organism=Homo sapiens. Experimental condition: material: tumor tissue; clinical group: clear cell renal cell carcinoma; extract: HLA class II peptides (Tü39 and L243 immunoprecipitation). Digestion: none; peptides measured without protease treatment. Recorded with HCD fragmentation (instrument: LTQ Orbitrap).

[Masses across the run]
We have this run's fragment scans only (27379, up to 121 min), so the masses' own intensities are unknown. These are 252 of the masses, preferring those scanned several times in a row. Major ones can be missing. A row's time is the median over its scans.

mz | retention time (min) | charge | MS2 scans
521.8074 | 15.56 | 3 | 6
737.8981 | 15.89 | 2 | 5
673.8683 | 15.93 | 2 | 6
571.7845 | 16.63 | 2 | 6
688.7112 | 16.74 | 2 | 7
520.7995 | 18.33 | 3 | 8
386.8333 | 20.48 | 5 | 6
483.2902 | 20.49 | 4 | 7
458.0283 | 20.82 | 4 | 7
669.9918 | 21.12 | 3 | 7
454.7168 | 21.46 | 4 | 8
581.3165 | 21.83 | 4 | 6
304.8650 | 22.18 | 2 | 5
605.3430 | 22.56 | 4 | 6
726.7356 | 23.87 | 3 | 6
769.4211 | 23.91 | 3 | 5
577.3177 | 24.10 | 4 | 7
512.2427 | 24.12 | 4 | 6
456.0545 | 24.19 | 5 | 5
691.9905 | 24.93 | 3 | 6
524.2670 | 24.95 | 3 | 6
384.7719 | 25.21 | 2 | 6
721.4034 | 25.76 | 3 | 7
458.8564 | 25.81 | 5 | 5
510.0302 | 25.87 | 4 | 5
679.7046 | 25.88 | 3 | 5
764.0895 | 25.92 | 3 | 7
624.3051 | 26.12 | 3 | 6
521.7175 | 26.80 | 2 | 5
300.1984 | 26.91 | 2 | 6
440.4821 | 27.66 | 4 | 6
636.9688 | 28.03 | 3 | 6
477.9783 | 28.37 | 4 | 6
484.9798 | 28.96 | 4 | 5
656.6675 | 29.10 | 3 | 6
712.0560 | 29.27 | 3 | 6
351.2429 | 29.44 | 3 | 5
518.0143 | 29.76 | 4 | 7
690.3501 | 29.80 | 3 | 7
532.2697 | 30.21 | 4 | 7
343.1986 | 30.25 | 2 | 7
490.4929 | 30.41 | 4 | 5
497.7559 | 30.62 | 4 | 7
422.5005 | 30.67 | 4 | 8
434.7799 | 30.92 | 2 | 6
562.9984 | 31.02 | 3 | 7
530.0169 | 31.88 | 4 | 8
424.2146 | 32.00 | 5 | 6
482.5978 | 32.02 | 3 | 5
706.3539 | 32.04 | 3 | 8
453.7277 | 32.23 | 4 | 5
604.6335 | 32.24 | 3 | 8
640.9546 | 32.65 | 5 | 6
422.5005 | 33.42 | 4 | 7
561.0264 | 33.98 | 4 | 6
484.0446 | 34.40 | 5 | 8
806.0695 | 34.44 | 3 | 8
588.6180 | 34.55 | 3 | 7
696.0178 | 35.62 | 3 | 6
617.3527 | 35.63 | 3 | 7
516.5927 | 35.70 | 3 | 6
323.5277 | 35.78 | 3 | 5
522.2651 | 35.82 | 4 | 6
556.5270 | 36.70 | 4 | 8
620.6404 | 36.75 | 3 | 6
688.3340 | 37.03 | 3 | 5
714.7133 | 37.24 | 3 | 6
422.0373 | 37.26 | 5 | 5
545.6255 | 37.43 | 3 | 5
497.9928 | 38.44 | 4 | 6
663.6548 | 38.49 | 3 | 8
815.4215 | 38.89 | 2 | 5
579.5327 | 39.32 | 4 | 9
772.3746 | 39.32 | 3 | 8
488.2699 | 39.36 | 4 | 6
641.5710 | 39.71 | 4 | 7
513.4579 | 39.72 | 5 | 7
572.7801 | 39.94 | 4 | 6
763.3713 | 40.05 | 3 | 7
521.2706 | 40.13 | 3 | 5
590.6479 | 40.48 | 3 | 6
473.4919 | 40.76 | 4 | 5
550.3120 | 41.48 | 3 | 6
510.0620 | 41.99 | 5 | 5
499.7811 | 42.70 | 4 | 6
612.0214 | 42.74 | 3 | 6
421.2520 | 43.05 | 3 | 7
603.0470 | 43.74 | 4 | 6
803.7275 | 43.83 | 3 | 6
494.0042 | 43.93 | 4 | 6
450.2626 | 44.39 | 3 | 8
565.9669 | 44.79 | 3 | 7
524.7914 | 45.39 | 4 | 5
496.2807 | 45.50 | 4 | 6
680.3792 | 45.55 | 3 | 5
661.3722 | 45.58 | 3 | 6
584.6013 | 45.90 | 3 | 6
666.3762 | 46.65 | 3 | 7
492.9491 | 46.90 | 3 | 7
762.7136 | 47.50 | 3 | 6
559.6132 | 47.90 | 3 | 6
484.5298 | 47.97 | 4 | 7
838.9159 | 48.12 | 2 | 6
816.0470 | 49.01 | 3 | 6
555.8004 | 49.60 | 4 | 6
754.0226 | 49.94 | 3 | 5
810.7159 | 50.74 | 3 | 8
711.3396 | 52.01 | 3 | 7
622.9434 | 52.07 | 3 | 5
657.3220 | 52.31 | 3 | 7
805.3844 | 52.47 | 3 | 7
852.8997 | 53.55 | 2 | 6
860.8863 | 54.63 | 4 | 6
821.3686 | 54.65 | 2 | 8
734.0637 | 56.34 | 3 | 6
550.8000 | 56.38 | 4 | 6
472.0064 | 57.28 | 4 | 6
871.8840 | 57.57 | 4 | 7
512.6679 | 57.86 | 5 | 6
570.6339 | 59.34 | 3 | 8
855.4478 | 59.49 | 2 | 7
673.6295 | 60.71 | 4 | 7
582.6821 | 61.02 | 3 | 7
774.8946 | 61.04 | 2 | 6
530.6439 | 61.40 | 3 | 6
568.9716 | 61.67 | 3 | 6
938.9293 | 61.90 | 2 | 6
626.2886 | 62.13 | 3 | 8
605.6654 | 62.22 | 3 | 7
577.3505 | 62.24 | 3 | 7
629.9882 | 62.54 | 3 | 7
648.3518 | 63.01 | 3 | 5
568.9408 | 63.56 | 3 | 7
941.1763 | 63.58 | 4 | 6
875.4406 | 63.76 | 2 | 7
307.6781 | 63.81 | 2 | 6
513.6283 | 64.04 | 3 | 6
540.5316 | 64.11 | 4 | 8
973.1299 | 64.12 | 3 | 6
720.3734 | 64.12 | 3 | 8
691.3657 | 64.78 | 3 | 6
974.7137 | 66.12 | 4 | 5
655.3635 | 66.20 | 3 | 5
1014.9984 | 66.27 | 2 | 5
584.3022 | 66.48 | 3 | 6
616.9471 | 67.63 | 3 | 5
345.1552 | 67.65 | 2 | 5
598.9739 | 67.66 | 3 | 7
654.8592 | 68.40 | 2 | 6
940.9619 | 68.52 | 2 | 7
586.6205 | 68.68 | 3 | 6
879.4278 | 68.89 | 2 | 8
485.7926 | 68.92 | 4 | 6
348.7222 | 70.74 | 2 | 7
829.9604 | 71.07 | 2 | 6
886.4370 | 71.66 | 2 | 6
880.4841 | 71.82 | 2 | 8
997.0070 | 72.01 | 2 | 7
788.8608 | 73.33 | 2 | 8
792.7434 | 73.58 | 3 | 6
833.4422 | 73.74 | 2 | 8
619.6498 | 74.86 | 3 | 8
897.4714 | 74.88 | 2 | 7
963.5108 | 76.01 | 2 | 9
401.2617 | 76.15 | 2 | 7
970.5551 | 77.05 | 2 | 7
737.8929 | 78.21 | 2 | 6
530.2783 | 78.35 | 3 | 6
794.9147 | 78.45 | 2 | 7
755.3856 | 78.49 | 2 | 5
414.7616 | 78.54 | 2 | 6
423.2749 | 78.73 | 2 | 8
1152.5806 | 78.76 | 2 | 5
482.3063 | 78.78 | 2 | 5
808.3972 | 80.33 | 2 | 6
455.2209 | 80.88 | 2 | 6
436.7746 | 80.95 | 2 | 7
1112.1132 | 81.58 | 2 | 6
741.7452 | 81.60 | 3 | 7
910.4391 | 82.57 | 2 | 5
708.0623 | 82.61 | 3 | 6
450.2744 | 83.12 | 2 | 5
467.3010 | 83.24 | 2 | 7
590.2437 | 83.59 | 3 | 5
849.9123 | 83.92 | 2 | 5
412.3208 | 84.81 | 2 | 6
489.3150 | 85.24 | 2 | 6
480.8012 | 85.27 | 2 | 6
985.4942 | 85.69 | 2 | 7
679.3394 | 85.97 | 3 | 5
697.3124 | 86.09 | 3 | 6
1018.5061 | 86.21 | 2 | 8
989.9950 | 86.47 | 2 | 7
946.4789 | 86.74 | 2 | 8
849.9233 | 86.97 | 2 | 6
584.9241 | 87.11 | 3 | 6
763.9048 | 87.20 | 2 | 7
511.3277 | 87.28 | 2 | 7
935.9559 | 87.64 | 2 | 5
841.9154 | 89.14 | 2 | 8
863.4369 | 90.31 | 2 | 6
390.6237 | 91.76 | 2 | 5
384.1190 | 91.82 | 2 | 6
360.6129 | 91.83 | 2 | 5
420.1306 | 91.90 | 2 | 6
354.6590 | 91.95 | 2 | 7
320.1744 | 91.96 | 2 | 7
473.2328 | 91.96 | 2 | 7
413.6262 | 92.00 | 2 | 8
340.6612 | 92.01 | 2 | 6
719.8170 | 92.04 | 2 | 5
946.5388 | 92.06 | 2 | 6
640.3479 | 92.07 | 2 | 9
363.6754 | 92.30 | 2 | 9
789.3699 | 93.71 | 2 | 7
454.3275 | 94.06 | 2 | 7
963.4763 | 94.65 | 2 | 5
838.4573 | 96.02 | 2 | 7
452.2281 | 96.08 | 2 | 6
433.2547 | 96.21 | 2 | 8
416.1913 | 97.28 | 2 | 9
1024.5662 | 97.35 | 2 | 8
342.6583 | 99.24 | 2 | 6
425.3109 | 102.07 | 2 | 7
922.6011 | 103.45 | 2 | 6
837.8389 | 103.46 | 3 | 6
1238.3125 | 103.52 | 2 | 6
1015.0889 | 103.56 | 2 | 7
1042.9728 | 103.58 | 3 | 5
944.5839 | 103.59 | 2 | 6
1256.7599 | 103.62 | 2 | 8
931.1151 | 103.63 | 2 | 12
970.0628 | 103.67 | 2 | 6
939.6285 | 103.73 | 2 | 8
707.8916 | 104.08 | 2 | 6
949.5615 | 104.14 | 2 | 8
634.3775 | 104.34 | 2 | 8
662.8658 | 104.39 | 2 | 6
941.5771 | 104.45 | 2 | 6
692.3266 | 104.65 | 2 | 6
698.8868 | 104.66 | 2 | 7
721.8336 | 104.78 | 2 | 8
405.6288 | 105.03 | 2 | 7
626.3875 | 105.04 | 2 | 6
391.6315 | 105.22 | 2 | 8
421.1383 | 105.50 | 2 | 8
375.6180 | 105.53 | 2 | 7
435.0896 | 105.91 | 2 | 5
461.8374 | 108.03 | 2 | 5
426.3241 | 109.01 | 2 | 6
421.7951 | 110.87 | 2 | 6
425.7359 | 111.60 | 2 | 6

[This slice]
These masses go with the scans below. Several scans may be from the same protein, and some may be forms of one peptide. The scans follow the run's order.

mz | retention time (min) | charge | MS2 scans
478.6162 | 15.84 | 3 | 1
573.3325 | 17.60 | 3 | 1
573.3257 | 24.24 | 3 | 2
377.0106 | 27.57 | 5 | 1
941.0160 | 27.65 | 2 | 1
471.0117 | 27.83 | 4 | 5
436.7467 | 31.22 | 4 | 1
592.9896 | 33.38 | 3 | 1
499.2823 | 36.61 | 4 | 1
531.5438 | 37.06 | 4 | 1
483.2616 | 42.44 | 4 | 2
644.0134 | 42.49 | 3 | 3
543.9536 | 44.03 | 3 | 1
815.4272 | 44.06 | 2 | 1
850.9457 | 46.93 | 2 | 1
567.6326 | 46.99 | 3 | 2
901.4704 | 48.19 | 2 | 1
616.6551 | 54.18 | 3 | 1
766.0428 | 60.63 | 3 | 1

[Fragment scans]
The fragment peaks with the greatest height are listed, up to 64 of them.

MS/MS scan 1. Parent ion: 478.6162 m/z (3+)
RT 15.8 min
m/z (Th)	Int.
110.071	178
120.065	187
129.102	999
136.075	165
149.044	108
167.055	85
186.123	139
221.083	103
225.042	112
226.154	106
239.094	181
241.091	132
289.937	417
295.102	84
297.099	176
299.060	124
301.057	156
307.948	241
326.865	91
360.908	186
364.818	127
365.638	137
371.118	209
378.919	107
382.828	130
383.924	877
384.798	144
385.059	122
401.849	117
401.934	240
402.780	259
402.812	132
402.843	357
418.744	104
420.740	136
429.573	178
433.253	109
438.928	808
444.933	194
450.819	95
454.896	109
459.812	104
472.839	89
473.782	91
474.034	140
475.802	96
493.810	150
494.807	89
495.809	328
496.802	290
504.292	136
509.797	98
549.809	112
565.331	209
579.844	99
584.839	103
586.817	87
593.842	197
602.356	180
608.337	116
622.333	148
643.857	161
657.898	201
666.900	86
Peaks accounted for:
120.065 → y(1) +T
504.292 → b(4)
565.331 → b(10)²⁺
593.842 → b(11)²⁺ +G
584.839 → b(11)-H2O²⁺
136.075 → Imm-Y
ID: RALYAQARAKGKT
Est. probability: 90%

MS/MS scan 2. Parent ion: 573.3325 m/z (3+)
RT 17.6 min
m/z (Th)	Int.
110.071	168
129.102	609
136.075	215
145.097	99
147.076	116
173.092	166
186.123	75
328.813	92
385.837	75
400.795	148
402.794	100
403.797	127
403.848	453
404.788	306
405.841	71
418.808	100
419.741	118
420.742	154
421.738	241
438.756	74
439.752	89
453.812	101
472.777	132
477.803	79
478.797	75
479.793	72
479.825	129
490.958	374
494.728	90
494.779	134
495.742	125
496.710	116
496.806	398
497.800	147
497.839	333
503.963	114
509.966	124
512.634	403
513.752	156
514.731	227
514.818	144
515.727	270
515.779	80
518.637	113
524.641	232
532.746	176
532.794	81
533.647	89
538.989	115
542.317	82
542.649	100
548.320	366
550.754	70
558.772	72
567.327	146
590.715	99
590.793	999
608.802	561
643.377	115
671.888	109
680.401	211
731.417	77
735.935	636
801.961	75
Peaks accounted for:
147.076 → y(2) +AG
731.417 → b(7)
643.377 → b(12)²⁺
671.888 → b(13)²⁺ +G
735.935 → b(14)²⁺ +K
129.102 → a(2)
567.327 → parent-H2O³⁺
136.075 → Imm-Y
ID: VGRALYAQARAKGKTAG
Est. probability: 90%

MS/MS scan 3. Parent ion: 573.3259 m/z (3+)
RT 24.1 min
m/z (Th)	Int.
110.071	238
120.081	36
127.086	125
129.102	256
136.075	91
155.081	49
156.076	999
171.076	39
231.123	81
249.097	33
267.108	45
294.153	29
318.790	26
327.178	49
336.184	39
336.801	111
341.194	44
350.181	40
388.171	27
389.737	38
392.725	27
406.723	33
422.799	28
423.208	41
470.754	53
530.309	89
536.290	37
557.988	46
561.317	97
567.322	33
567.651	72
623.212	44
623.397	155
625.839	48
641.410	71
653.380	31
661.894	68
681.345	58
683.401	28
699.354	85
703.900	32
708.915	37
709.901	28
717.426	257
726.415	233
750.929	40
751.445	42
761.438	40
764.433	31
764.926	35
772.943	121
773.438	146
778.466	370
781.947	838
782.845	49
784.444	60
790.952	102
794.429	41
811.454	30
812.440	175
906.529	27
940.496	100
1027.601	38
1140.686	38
Peaks accounted for:
156.076 → y(1) +H
778.466 → y(7)
389.737 → y(7)²⁺
906.529 → y(8) +Q
530.309 → y(13)³⁺
267.108 → b(2) +EH
423.208 → b(3) +R
536.290 → b(4) +I
699.354 → b(5) +Y
350.181 → b(5)²⁺
812.440 → b(6) +L
406.723 → b(6)²⁺
940.496 → b(7) +Q
470.754 → b(7)²⁺
625.839 → b(10)²⁺ +PGR
781.947 → b(13)²⁺ +LAK
761.438 → y(7)-NH3
249.097 → b(2)-H2O
681.345 → b(5)-H2O
794.429 → b(6)-H2O
772.943 → b(13)-H2O²⁺
773.438 → b(13)-NH3²⁺
784.444 → a(6)
567.322 → parent-H2O³⁺
567.651 → parent-NH3³⁺
127.086 → PG-CO internal
155.081 → PG internal
623.397 → PGRLAK internal
110.071 → Imm-H
136.075 → Imm-Y
ID: EHRIYLQPGRLAKH
Est. probability: 99%

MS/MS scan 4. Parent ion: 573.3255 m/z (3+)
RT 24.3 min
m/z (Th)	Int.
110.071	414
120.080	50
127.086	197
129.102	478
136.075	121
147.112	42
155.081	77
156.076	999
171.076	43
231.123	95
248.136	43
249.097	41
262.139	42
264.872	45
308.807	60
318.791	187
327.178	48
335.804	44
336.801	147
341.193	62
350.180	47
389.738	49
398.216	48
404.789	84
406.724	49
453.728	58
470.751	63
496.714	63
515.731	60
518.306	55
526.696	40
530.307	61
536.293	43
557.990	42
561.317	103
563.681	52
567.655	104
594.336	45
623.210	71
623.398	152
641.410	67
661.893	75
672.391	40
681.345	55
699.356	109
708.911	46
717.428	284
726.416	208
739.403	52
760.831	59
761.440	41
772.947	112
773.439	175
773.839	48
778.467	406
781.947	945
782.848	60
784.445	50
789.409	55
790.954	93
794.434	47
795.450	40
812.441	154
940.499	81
Same precursor as scan 3 and at about the same time. Recurring here: scan 3's b(6)²⁺, b(7), b(7)²⁺, b(13)²⁺, y(1), y(7), y(7)²⁺ and y(13)³⁺.
Peaks accounted for:
156.076 → y(1) +H
778.467 → y(7)
389.738 → y(7)²⁺
530.307 → y(13)³⁺
536.293 → b(4)
699.356 → b(5) +Y
350.180 → b(5)²⁺
812.441 → b(6) +L
406.724 → b(6)²⁺
940.499 → b(7) +Q
470.751 → b(7)²⁺
781.947 → b(13)²⁺
761.440 → y(7)-NH3
249.097 → b(2)-H2O
681.345 → b(5)-H2O
794.434 → b(6)-H2O
772.947 → b(13)-H2O²⁺
773.439 → b(13)-NH3²⁺
784.445 → a(6)
127.086 → PG-CO internal
155.081 → PG internal
623.398 → PGRLAK internal
110.071 → Imm-H
136.075 → Imm-Y
ID: EHRIYLQPGRLAKH
Est. probability: 90%

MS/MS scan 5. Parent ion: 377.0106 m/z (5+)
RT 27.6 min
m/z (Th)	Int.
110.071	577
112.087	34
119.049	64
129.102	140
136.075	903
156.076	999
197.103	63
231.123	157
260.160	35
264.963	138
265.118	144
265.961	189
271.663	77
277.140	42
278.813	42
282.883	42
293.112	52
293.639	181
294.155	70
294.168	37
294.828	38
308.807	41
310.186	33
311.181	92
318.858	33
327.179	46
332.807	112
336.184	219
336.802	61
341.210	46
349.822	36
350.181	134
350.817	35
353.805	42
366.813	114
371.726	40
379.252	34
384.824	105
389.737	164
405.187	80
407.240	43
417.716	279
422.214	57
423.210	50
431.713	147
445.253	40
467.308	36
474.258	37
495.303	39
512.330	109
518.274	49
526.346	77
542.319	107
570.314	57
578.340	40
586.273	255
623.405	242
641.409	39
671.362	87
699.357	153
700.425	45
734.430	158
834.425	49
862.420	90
Relative to scan 3, this peptide measures about 163.06 Da heavier. The peaks in common include that scan's y(1) and y(7)²⁺. Moved by the same mass, divided by the ion's charge: scan 3's b(3) to 586.273 (b(4) here), b(4) to 699.357 (b(5) here), b(5) to 862.420 (b(6) here), b(5)²⁺ to 431.713 (b(6)²⁺ here).
Peaks accounted for:
156.076 → y(1) +H
341.210 → y(6)²⁺
389.737 → y(7)²⁺ +P
260.160 → y(7)³⁺
293.112 → b(2) +YE
586.273 → b(4) +HR
293.639 → b(4)²⁺
699.357 → b(5) +I
350.181 → b(5)²⁺
862.420 → b(6) +Y
431.713 → b(6)²⁺
445.253 → y(8)-NH3²⁺
265.118 → a(2)
671.362 → a(5)
834.425 → a(6)
294.168 → HR internal
311.181 → PGR internal
423.210 → EHR internal
495.303 → PGRLA internal
570.314 → HRIY internal
110.071 → Imm-H
112.087 → Imm-R-NH3
136.075 → Imm-Y
ID: YEHRIYLQPGRLAKH
Est. probability: 99%

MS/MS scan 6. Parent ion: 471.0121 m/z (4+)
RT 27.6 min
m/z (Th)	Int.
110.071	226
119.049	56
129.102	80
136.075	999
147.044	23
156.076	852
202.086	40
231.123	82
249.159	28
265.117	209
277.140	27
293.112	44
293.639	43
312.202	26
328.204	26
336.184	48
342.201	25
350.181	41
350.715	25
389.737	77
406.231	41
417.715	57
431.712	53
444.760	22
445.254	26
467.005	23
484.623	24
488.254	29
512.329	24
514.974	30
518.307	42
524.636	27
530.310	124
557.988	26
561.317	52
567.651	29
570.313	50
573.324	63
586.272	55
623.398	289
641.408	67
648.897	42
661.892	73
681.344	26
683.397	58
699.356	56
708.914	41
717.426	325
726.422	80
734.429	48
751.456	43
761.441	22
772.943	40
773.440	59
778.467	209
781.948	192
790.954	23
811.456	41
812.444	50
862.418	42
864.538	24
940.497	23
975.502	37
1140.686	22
The same neutral mass as scan 5, in a different charge state and at about the same time. Shared peaks include that scan's b(4), b(4)²⁺, b(5), b(5)²⁺, b(6), b(6)²⁺, y(1) and y(7)²⁺.
Peaks accounted for:
156.076 → y(1) +H
778.467 → y(7)
389.737 → y(7)²⁺
484.623 → y(12)³⁺
530.310 → y(13)³⁺ +H
573.324 → y(14)³⁺ +E
293.112 → b(2) +YE
586.272 → b(4) +HR
293.639 → b(4)²⁺
699.356 → b(5) +I
350.181 → b(5)²⁺
862.418 → b(6) +Y
431.712 → b(6)²⁺
975.502 → b(7) +L
488.254 → b(7)²⁺
761.441 → y(7)-NH3
445.254 → y(8)-NH3²⁺
681.344 → b(5)-H2O
265.117 → a(2)
570.313 → HRIY internal
623.398 → PGRLAK internal
110.071 → Imm-H
136.075 → Imm-Y
ID: YEHRIYLQPGRLAKH
Est. probability: 99%

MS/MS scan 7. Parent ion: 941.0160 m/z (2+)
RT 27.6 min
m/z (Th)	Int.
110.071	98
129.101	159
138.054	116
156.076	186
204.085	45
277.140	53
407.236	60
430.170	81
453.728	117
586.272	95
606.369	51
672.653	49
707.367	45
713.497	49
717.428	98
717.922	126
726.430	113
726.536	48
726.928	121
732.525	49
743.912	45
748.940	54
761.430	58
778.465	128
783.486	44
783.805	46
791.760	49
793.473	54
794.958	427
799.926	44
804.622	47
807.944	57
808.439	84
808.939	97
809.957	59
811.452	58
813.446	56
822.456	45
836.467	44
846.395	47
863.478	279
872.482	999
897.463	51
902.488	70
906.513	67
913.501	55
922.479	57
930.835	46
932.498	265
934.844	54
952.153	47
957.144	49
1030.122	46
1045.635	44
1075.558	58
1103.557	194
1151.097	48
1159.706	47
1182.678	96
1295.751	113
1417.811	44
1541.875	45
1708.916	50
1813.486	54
The same neutral mass as scan 6, in a different charge state and at about the same time. The peaks in common include scan 6's b(4), y(1) and y(7).
Peaks accounted for:
156.076 → y(1) +H
778.465 → y(7)
1182.678 → y(10) +YLQ
1295.751 → y(11) +I
726.430 → y(12)²⁺ +R
794.958 → y(13)²⁺ +H
430.170 → b(3) +YEH
586.272 → b(4) +R
1103.557 → b(8)
707.367 → b(11)²⁺ +PGR
863.478 → b(14)²⁺ +LAK
761.430 → y(7)-NH3
717.922 → y(12)-NH3²⁺
1708.916 → b(14)-NH3
1075.558 → a(8)
932.498 → parent-NH3²⁺
110.071 → Imm-H
726.928 → y(12)²⁺ iso1
ID: YEHRIYLQPGRLAKH
Est. probability: 99%

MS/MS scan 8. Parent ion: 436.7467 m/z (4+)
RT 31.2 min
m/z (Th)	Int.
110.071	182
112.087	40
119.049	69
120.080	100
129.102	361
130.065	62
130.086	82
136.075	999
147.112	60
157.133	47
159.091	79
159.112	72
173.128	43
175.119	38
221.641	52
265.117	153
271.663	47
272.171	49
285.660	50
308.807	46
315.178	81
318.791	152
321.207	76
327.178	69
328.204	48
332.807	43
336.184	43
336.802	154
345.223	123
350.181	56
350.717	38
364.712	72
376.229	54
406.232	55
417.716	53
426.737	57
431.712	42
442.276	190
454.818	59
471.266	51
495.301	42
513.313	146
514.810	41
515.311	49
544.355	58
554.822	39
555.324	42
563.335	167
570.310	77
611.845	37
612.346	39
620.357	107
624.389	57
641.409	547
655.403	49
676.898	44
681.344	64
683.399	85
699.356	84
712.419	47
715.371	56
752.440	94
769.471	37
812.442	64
Compared with scan 5, the neutral mass is about 137.06 Da lighter. Recurring here: that scan's b(5), b(5)²⁺ and b(6)²⁺. Shifted by that mass, divided by the ion's charge: that scan's y(7)²⁺ to 321.207 (y(6)²⁺ here).
Peaks accounted for:
147.112 → y(1) +K
544.355 → y(5)
641.409 → y(6) +P
321.207 → y(6)²⁺
769.471 → y(7) +Q
699.356 → b(5)
350.181 → b(5)²⁺
431.712 → b(6)²⁺ +Y
129.102 → y(1)-H2O
130.086 → y(1)-NH3
752.440 → y(7)-NH3
681.344 → b(5)-H2O
265.117 → a(2)
495.301 → PGRLA internal
570.310 → HRIY internal
110.071 → Imm-H
112.087 → Imm-R-NH3
136.075 → Imm-Y
ID: YEHRIYLQPGRLAK
Est. probability: 90%

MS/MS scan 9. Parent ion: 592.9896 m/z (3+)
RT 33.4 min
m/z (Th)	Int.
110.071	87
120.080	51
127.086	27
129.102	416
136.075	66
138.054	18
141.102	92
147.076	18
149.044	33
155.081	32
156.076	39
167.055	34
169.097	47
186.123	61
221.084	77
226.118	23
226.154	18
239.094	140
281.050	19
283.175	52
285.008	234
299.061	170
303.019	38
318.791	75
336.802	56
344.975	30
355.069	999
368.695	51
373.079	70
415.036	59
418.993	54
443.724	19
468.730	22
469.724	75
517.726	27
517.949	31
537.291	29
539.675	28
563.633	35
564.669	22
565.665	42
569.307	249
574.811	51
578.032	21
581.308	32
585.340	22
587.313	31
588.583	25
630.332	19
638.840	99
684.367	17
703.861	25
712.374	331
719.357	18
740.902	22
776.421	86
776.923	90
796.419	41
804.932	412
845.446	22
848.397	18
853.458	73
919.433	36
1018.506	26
Peaks accounted for:
147.076 → y(1) +Q
368.695 → y(5)²⁺
468.730 → y(7)²⁺ +AE
574.811 → y(9)²⁺ +LV
638.840 → y(10)²⁺ +Q
712.374 → y(11)²⁺ +F
776.421 → y(12)²⁺ +K
517.949 → y(12)³⁺
804.932 → y(13)²⁺ +G
853.458 → y(14)²⁺ +P
169.097 → b(2) +AP
226.118 → b(3) +G
719.357 → y(5)-NH3
848.397 → y(6)-NH3
919.433 → y(7)-NH3
1018.506 → y(8)-NH3
630.332 → y(10)-NH3²⁺
703.861 → y(11)-NH3²⁺
796.419 → y(13)-NH3²⁺
569.307 → b(11)-H2O²⁺
141.102 → a(2)
587.313 → parent-NH3³⁺
283.175 → PGK internal
120.080 → Imm-F
136.075 → Imm-Y
776.923 → y(12)²⁺ iso1
ID: APGKFQLVAENRRYQ
Est. probability: 99%

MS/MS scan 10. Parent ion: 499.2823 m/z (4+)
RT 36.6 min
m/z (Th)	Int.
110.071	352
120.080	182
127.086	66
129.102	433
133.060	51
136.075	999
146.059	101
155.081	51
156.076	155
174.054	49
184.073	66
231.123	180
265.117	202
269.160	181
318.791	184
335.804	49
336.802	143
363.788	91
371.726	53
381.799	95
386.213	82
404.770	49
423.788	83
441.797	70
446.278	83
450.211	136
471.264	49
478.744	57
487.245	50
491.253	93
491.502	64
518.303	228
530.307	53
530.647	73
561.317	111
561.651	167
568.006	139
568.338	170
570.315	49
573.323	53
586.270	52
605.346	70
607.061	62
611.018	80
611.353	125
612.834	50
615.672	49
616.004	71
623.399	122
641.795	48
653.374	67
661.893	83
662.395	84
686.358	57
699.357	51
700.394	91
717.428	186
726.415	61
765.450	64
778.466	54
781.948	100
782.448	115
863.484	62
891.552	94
Compared with scan 6, the neutral mass is about 113.08 Da heavier. Shared peaks include scan 6's b(4) and b(5). Shifted by that mass, divided by the ion's charge: that scan's y(1) to 269.160 (y(2) here), y(7) to 891.552 (y(8) here), y(7)²⁺ to 446.278 (y(8)²⁺ here), y(13)³⁺ to 568.006 (y(14)³⁺ here), y(14)³⁺ to 611.018 (y(15)³⁺ here).
Peaks accounted for:
269.160 → y(2) +HL
891.552 → y(8)
446.278 → y(8)²⁺
568.006 → y(14)³⁺
611.018 → y(15)³⁺ +E
586.270 → b(4)
699.357 → b(5) +I
863.484 → b(14)²⁺
265.117 → a(2)
570.315 → HRIY internal
623.399 → PGRLAK internal
110.071 → Imm-H
136.075 → Imm-Y
568.338 → y(14)³⁺ iso1
611.353 → y(15)³⁺ iso1
ID: YEHRIYLQPGRLAKHL
Est. probability: 90%

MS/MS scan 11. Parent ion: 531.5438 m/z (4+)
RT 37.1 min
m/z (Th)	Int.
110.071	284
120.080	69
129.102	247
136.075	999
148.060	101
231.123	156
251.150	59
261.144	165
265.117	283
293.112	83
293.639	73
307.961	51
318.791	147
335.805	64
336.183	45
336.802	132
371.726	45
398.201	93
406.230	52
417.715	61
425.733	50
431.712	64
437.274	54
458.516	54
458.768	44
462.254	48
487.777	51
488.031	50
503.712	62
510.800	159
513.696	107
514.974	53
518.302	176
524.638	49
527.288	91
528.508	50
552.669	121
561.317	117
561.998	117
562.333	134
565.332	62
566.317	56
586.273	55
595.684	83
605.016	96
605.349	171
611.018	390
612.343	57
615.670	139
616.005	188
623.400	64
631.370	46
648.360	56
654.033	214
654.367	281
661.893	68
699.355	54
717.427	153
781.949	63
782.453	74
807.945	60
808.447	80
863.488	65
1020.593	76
Against scan 10, this peptide measures about 129.05 Da heavier. The peaks in common include that scan's b(4) and b(5). Shifted by that mass, divided by the ion's charge: scan 10's y(2) to 398.201 (y(3) here), y(8) to 1020.593 (y(9) here), y(8)²⁺ to 510.800 (y(9)²⁺ here), y(14)³⁺ to 611.018 (y(15)³⁺ here), y(15)³⁺ to 654.033 (y(16)³⁺ here).
Peaks accounted for:
148.060 → y(1) +E
261.144 → y(2) +L
398.201 → y(3) +H
1020.593 → y(9)
510.800 → y(9)²⁺
631.370 → y(11)²⁺ +LQ
565.332 → y(14)³⁺ +RIY
611.018 → y(15)³⁺ +H
458.516 → y(15)⁴⁺
654.033 → y(16)³⁺ +E
293.112 → b(2) +YE
586.273 → b(4) +HR
293.639 → b(4)²⁺
699.355 → b(5) +I
431.712 → b(6)²⁺ +Y
566.317 → y(10)-NH3²⁺
265.117 → a(2)
527.288 → parent-NH3⁴⁺
251.150 → HL internal
623.400 → PGRLAK internal
110.071 → Imm-H
136.075 → Imm-Y
458.768 → y(15)⁴⁺ iso1
654.367 → y(16)³⁺ iso1
ID: YEHRIYLQPGRLAKHLE
Est. probability: 99%

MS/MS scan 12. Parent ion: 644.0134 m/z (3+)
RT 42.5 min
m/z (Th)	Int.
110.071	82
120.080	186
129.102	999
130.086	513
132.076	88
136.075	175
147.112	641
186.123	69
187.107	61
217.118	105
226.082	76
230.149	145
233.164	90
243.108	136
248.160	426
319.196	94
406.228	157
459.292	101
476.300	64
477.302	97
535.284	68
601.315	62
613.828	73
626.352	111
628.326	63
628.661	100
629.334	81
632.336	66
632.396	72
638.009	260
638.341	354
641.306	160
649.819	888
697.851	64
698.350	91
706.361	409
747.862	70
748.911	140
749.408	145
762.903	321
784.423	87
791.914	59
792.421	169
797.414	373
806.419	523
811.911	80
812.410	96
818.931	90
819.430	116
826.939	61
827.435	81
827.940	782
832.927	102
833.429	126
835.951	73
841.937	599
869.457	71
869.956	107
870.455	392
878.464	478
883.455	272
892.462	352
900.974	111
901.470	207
Peaks accounted for:
147.112 → y(1) +K
248.160 → y(2) +T
319.196 → y(3) +A
406.228 → y(4) +S
632.396 → y(6) +LI
243.108 → b(2) +NQ
535.284 → b(8)²⁺
649.819 → b(10)²⁺ +ND
706.361 → b(11)²⁺ +L
762.903 → b(12)²⁺ +I
806.419 → b(13)²⁺ +S
841.937 → b(14)²⁺ +A
892.462 → b(15)²⁺ +T
129.102 → y(1)-H2O
130.086 → y(1)-NH3
230.149 → y(2)-H2O
835.951 → y(14)-NH3²⁺
226.082 → b(2)-NH3
641.306 → b(10)-NH3²⁺
697.851 → b(11)-NH3²⁺
797.414 → b(13)-H2O²⁺
832.927 → b(14)-H2O²⁺
833.429 → b(14)-NH3²⁺
883.455 → b(15)-H2O²⁺
638.009 → parent-H2O³⁺
638.341 → parent-NH3³⁺
698.350 → b(11)-NH3²⁺ iso1
ID: NQNIRTWRNDLISATK
Est. probability: 99%

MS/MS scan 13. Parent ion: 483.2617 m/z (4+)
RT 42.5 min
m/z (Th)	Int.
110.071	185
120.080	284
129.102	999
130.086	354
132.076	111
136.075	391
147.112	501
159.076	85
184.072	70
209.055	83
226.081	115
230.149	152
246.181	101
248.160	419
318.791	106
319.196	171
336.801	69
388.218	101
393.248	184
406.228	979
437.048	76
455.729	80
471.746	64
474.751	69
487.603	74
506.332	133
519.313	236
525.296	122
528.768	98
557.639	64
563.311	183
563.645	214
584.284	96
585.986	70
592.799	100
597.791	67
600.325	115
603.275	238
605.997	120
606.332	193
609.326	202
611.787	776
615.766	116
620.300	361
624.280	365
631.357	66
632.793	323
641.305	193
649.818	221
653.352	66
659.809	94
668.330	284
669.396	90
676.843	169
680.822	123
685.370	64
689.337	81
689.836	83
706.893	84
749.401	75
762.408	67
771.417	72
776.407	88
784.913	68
Same neutral mass as scan 12, at another charge and at about the same time. The peaks in common include scan 12's b(10)²⁺, y(1), y(2), y(3) and y(4).
Peaks accounted for:
147.112 → y(1) +K
248.160 → y(2) +T
319.196 → y(3) +A
406.228 → y(4) +S
519.313 → y(5) +I
487.603 → y(12)³⁺
525.296 → y(13)³⁺ +I
563.311 → y(14)³⁺ +N
605.997 → y(15)³⁺ +Q
649.818 → b(10)²⁺
129.102 → y(1)-H2O
130.086 → y(1)-NH3
230.149 → y(2)-H2O
388.218 → y(4)-H2O
226.081 → b(2)-NH3
641.305 → b(10)-NH3²⁺
563.645 → y(14)³⁺ iso1
606.332 → y(15)³⁺ iso1
ID: NQNIRTWRNDLISATK
Est. probability: 99%

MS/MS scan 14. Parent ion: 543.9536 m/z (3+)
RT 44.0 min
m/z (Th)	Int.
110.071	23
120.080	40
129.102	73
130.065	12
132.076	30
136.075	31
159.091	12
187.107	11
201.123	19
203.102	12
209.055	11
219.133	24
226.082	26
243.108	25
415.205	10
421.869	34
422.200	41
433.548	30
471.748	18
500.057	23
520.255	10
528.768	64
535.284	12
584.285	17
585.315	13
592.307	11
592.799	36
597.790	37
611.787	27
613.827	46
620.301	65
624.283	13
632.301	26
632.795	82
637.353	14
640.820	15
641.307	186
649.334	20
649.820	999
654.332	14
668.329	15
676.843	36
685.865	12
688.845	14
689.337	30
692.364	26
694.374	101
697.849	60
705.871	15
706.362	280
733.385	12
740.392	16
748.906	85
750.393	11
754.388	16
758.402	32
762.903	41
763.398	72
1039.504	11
Compared with scan 12, this peptide measures about 300.18 Da lighter. The peaks in common include that scan's b(2), b(8)²⁺, b(10)²⁺, b(11)²⁺ and b(12)²⁺.
Peaks accounted for:
219.133 → y(2) +IS
637.353 → y(10)²⁺
694.374 → y(11)²⁺ +N
758.402 → y(12)²⁺ +Q
243.108 → b(2) +NQ
535.284 → b(8)²⁺
592.307 → b(9)²⁺ +N
649.820 → b(10)²⁺ +D
706.362 → b(11)²⁺ +L
762.903 → b(12)²⁺ +I
201.123 → y(2)-H2O
685.865 → y(11)-NH3²⁺
226.082 → b(2)-NH3
640.820 → b(10)-H2O²⁺
641.307 → b(10)-NH3²⁺
697.849 → b(11)-NH3²⁺
754.388 → b(12)-NH3²⁺
159.091 → Imm-W
763.398 → b(12)²⁺ iso1
ID: NQNIRTWRNDLIS
Est. probability: 99%

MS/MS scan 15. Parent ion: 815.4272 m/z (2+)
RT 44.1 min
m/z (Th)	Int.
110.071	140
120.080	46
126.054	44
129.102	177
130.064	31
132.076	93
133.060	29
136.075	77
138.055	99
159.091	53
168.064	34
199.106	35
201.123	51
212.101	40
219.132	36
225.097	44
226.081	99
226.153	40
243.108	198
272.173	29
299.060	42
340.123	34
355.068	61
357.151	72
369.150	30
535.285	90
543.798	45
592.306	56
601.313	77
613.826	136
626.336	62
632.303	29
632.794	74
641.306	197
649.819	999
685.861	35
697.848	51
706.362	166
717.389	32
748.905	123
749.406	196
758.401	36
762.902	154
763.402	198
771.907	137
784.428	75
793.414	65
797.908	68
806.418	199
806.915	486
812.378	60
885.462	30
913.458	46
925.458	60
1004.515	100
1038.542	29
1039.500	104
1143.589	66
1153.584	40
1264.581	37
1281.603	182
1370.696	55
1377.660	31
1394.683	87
Same neutral mass as scan 14, in a different charge state and at about the same time. Shared peaks include scan 14's b(2), b(8)²⁺, b(9)²⁺, b(10)²⁺, b(11)²⁺, b(12)²⁺, y(2) and y(12)²⁺.
Peaks accounted for:
219.132 → y(2) +IS
717.389 → y(6)
1004.515 → y(8) +TW
758.401 → y(12)²⁺
243.108 → b(2) +NQ
357.151 → b(3) +N
626.336 → b(5) +IR
913.458 → b(7) +TW
535.285 → b(8)²⁺ +R
592.306 → b(9)²⁺ +N
649.819 → b(10)²⁺ +D
706.362 → b(11)²⁺ +L
762.902 → b(12)²⁺ +I
201.123 → y(2)-H2O
885.462 → y(7)-H2O
1143.589 → y(9)-NH3
685.861 → y(11)-NH3²⁺
225.097 → b(2)-H2O
226.081 → b(2)-NH3
340.123 → b(3)-NH3
1281.603 → b(10)-NH3
641.306 → b(10)-NH3²⁺
1394.683 → b(11)-NH3
697.848 → b(11)-NH3²⁺
806.418 → parent-H2O²⁺
806.915 → parent-NH3²⁺
159.091 → Imm-W
763.402 → b(12)²⁺ iso1
ID: NQNIRTWRNDLIS
Est. probability: 99%

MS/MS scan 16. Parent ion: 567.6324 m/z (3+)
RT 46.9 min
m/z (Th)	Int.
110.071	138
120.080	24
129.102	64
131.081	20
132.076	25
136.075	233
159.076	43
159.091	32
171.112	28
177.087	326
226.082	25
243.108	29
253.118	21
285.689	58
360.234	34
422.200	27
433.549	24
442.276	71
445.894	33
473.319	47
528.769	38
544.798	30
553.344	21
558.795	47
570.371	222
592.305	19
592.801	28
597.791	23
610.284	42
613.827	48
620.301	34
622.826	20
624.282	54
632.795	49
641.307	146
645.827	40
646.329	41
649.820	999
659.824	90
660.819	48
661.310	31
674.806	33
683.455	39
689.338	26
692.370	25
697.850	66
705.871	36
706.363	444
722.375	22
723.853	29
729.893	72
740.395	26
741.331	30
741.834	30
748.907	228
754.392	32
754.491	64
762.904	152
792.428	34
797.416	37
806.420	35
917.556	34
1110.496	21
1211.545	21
Compared with scan 15, the neutral mass is about 71.04 Da heavier. The peaks in common include that scan's b(2), b(9)²⁺, b(10)²⁺, b(11)²⁺ and b(12)²⁺.
Peaks accounted for:
177.087 → y(2) +SA
729.893 → y(12)²⁺
243.108 → b(2) +NQ
592.305 → b(9)²⁺
649.820 → b(10)²⁺ +D
706.363 → b(11)²⁺ +L
762.904 → b(12)²⁺ +I
806.420 → b(13)²⁺ +S
159.076 → y(2)-H2O
226.082 → b(2)-NH3
641.307 → b(10)-NH3²⁺
697.850 → b(11)-NH3²⁺
754.392 → b(12)-NH3²⁺
797.416 → b(13)-H2O²⁺
159.091 → Imm-W
ID: NQNIRTWRNDLISA
Est. probability: 90%
Probable co-eluting peptide: TPYRQWYESHYALPLGRK (4+, m/z 567.04): y(3) 360.234, y(4) 473.319, y(5) 570.371, b(5) 646.329, y(6) 683.455, y(7) 754.491, y(8) 917.556, b(9) 1211.545

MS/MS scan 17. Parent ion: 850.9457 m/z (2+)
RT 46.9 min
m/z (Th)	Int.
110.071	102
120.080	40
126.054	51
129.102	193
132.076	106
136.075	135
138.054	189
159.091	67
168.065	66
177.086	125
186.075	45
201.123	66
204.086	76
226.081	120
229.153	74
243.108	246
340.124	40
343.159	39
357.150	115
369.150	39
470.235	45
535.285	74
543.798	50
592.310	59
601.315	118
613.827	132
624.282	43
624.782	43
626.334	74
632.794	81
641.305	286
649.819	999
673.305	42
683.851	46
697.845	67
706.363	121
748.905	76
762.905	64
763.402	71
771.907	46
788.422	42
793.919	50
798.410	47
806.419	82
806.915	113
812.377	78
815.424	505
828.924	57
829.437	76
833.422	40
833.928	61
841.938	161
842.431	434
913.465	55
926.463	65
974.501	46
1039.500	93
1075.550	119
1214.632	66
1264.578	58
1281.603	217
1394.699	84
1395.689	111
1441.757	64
Same neutral mass as scan 16, at another charge and at about the same time. Recurring here: scan 16's b(2), b(9)²⁺, b(10)²⁺, b(11)²⁺, b(12)²⁺, b(13)²⁺ and y(2).
Peaks accounted for:
177.086 → y(2) +SA
788.422 → y(7)
974.501 → y(8) +W
1075.550 → y(9) +T
793.919 → y(13)²⁺
243.108 → b(2) +NQ
357.150 → b(3) +N
470.235 → b(4) +I
626.334 → b(5) +R
913.465 → b(7) +TW
535.285 → b(8)²⁺ +R
592.310 → b(9)²⁺ +N
649.819 → b(10)²⁺ +D
706.363 → b(11)²⁺ +L
762.905 → b(12)²⁺ +I
806.419 → b(13)²⁺ +S
1214.632 → y(10)-NH3
1441.757 → y(12)-NH3
226.081 → b(2)-NH3
340.124 → b(3)-NH3
1281.603 → b(10)-NH3
641.305 → b(10)-NH3²⁺
1394.699 → b(11)-NH3
697.845 → b(11)-NH3²⁺
841.938 → parent-H2O²⁺
842.431 → parent-NH3²⁺
201.123 → IS internal
343.159 → NDL internal
159.091 → Imm-W
763.402 → b(12)²⁺ iso1
806.915 → b(13)²⁺ iso1
ID: NQNIRTWRNDLISA
Est. probability: 99%

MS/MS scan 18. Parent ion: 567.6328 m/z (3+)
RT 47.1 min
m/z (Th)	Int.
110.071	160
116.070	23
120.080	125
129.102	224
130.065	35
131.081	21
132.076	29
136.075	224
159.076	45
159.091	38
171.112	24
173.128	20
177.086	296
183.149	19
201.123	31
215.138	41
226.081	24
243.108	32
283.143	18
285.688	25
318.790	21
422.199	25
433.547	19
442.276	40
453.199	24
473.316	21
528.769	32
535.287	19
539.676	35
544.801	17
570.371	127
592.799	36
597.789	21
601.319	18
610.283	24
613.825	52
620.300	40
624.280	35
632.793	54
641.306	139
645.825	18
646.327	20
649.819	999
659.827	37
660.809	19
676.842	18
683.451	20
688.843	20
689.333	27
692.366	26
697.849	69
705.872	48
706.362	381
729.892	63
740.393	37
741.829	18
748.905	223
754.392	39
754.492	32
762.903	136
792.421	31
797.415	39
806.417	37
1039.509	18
Same neutral mass as scan 17, in a different charge state and at about the same time. The peaks in common include scan 17's b(2), b(8)²⁺, b(10)²⁺, b(11)²⁺, b(12)²⁺, b(13)²⁺ and y(2).
Peaks accounted for:
177.086 → y(2) +SA
729.892 → y(12)²⁺
243.108 → b(2) +NQ
535.287 → b(8)²⁺
649.819 → b(10)²⁺ +ND
706.362 → b(11)²⁺ +L
762.903 → b(12)²⁺ +I
806.417 → b(13)²⁺ +S
159.076 → y(2)-H2O
226.081 → b(2)-NH3
641.306 → b(10)-NH3²⁺
697.849 → b(11)-NH3²⁺
754.392 → b(12)-NH3²⁺
797.415 → b(13)-H2O²⁺
173.128 → IS-CO internal
201.123 → IS internal
159.091 → Imm-W
ID: NQNIRTWRNDLISA
Est. probability: 90%
Probable co-eluting peptide: TPYRQWYESHYALPLGRK (4+, m/z 567.04): y(4) 473.316, y(5) 570.371, b(5) 646.327, y(6) 683.451, y(7) 754.492

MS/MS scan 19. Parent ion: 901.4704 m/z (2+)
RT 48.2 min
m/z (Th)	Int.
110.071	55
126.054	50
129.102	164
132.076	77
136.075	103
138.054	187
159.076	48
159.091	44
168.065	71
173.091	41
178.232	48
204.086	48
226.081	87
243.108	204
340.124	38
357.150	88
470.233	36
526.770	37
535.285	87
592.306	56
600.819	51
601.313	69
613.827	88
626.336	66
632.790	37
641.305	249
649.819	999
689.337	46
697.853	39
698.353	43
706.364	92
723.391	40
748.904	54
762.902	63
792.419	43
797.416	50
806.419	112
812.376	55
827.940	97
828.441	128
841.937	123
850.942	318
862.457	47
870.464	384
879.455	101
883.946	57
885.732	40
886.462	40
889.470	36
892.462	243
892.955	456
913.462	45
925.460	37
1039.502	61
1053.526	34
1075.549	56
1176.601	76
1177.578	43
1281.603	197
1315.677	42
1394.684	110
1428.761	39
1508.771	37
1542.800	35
Compared with scan 17, the neutral mass is about 101.05 Da heavier. Recurring here: that scan's b(5), b(7), b(8)²⁺, b(9)²⁺, b(10)²⁺, b(11)²⁺, b(12)²⁺ and b(13)²⁺. Moved by the same mass: that scan's y(7) to 889.470 (y(8) here), y(8) to 1075.549 (y(9) here), y(9) to 1176.601 (y(10) here).
Peaks accounted for:
889.470 → y(8)
1075.549 → y(9) +W
1176.601 → y(10) +T
723.391 → y(12)²⁺ +IR
243.108 → b(2) +NQ
357.150 → b(3) +N
470.233 → b(4) +I
626.336 → b(5) +R
913.462 → b(7) +TW
535.285 → b(8)²⁺ +R
592.306 → b(9)²⁺ +N
649.819 → b(10)²⁺ +D
706.364 → b(11)²⁺ +L
762.902 → b(12)²⁺ +I
806.419 → b(13)²⁺ +S
841.937 → b(14)²⁺ +A
173.091 → y(2)-H2O
601.313 → y(6)-H2O
1315.677 → y(11)-NH3
1428.761 → y(12)-NH3
1542.800 → y(13)-NH3
226.081 → b(2)-NH3
340.124 → b(3)-NH3
526.770 → b(8)-NH3²⁺
1281.603 → b(10)-NH3
641.305 → b(10)-NH3²⁺
1394.684 → b(11)-NH3
697.853 → b(11)-NH3²⁺
797.416 → b(13)-H2O²⁺
892.462 → parent-H2O²⁺
892.955 → parent-NH3²⁺
159.076 → SA internal
159.091 → Imm-W
698.353 → b(11)-NH3²⁺ iso1
ID: NQNIRTWRNDLISAT
Est. probability: 99%

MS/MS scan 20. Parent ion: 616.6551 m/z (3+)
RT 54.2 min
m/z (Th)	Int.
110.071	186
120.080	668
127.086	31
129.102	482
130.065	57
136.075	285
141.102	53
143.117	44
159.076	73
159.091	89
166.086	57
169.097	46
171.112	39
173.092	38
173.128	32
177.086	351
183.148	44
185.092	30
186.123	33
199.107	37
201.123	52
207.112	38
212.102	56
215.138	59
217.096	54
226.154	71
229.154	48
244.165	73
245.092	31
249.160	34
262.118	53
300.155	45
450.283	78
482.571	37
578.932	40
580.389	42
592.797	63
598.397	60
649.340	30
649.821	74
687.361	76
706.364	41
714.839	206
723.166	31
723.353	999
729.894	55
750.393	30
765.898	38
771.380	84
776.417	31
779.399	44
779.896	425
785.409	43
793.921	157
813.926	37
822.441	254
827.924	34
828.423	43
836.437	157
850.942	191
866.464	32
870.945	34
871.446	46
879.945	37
Relative to scan 17, this peptide measures about 147.07 Da heavier. Recurring here: that scan's y(2) and y(13)²⁺. Moved by the same mass, divided by the ion's charge: scan 17's b(10)²⁺ to 723.353 (b(11)²⁺ here), b(11)²⁺ to 779.896 (b(12)²⁺ here), b(12)²⁺ to 836.437 (b(13)²⁺ here), b(13)²⁺ to 879.945 (b(14)²⁺ here).
Peaks accounted for:
177.086 → y(2) +SA
729.894 → y(12)²⁺
793.921 → y(13)²⁺ +Q
850.942 → y(14)²⁺ +N
262.118 → b(2) +FN
723.353 → b(11)²⁺
779.896 → b(12)²⁺ +L
836.437 → b(13)²⁺ +I
879.945 → b(14)²⁺ +S
159.076 → y(2)-H2O
785.409 → y(13)-NH3²⁺
245.092 → b(2)-NH3
714.839 → b(11)-NH3²⁺
771.380 → b(12)-NH3²⁺
827.924 → b(13)-NH3²⁺
870.945 → b(14)-H2O²⁺
871.446 → b(14)-NH3²⁺
173.128 → IS-CO internal
201.123 → IS internal
120.080 → Imm-F
159.091 → Imm-W
828.423 → b(13)-NH3²⁺ iso1
ID: FNQNIRTWRNDLISA
Est. probability: 99%

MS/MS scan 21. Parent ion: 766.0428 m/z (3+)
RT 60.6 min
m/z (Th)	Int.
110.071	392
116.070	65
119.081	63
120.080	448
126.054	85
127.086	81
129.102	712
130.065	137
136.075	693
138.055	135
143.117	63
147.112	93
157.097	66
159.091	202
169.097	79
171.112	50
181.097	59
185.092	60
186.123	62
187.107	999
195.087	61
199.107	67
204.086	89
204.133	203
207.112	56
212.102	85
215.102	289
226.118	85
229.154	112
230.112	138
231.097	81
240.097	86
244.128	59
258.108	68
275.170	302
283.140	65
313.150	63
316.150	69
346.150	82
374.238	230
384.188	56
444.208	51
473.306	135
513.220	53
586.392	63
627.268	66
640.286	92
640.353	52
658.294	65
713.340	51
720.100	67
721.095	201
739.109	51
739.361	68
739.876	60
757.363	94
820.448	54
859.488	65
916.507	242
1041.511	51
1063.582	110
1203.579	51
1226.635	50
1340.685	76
Peaks accounted for:
147.112 → y(1) +K
204.133 → y(2) +G
275.170 → y(3) +A
374.238 → y(4) +V
473.306 → y(5) +V
586.392 → y(6) +I
859.488 → y(9) +GSE
916.507 → y(10) +G
1063.582 → y(11) +F
1226.635 → y(12) +Y
1340.685 → y(13) +N
1041.511 → y(19)²⁺
215.102 → b(2) +DV
316.150 → b(3) +T
444.208 → b(4) +Q
129.102 → y(1)-H2O
186.123 → y(2)-H2O
187.107 → a(2)
143.117 → VA-CO internal
171.112 → VA internal
212.102 → TQ-H2O internal
230.112 → TQ internal
513.220 → NNFH internal
110.071 → Imm-H
120.080 → Imm-F
136.075 → Imm-Y
ID: DVTQNNFHNYFGGSEIVVAGK
Est. probability: 90%

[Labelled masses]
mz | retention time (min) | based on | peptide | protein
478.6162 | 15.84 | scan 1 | RALYAQARAKGKT | ITIH2
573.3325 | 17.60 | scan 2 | VGRALYAQARAKGKTAG | ITIH2
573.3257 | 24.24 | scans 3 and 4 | EHRIYLQPGRLAKH | ITIH2
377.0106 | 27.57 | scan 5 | YEHRIYLQPGRLAKH | ITIH2
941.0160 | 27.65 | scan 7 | YEHRIYLQPGRLAKH | ITIH2
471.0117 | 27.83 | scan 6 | YEHRIYLQPGRLAKH | ITIH2
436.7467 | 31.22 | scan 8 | YEHRIYLQPGRLAK | ITIH2
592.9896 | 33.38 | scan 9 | APGKFQLVAENRRYQ | ITIH2
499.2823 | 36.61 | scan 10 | YEHRIYLQPGRLAKHL | ITIH2
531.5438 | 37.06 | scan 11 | YEHRIYLQPGRLAKHLE | ITIH2
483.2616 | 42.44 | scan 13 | NQNIRTWRNDLISATK | ITIH2
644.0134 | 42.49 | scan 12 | NQNIRTWRNDLISATK | ITIH2
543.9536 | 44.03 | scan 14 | NQNIRTWRNDLIS | ITIH2
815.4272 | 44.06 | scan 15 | NQNIRTWRNDLIS | ITIH2
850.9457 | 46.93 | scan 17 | NQNIRTWRNDLISA | ITIH2
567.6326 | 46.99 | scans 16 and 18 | NQNIRTWRNDLISA | ITIH2
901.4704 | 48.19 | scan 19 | NQNIRTWRNDLISAT | ITIH2
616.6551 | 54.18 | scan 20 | FNQNIRTWRNDLISA | ITIH2
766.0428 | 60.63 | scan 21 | DVTQNNFHNYFGGSEIVVAGK | ITIH2

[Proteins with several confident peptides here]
- Scans 1, 2, 3, 4, 5, 6, 7, 8, 9, 10, 11, 12, 13, 14, 15, 16, 17, 18, 19, 20 and 21: 14 peptides of Inter-alpha-trypsin inhibitor heavy chain H2 (ITIH2, P19823). These scans cover residues 39-53, 137-153, 194-210, 351-367 and 512-532 of its 946 residues.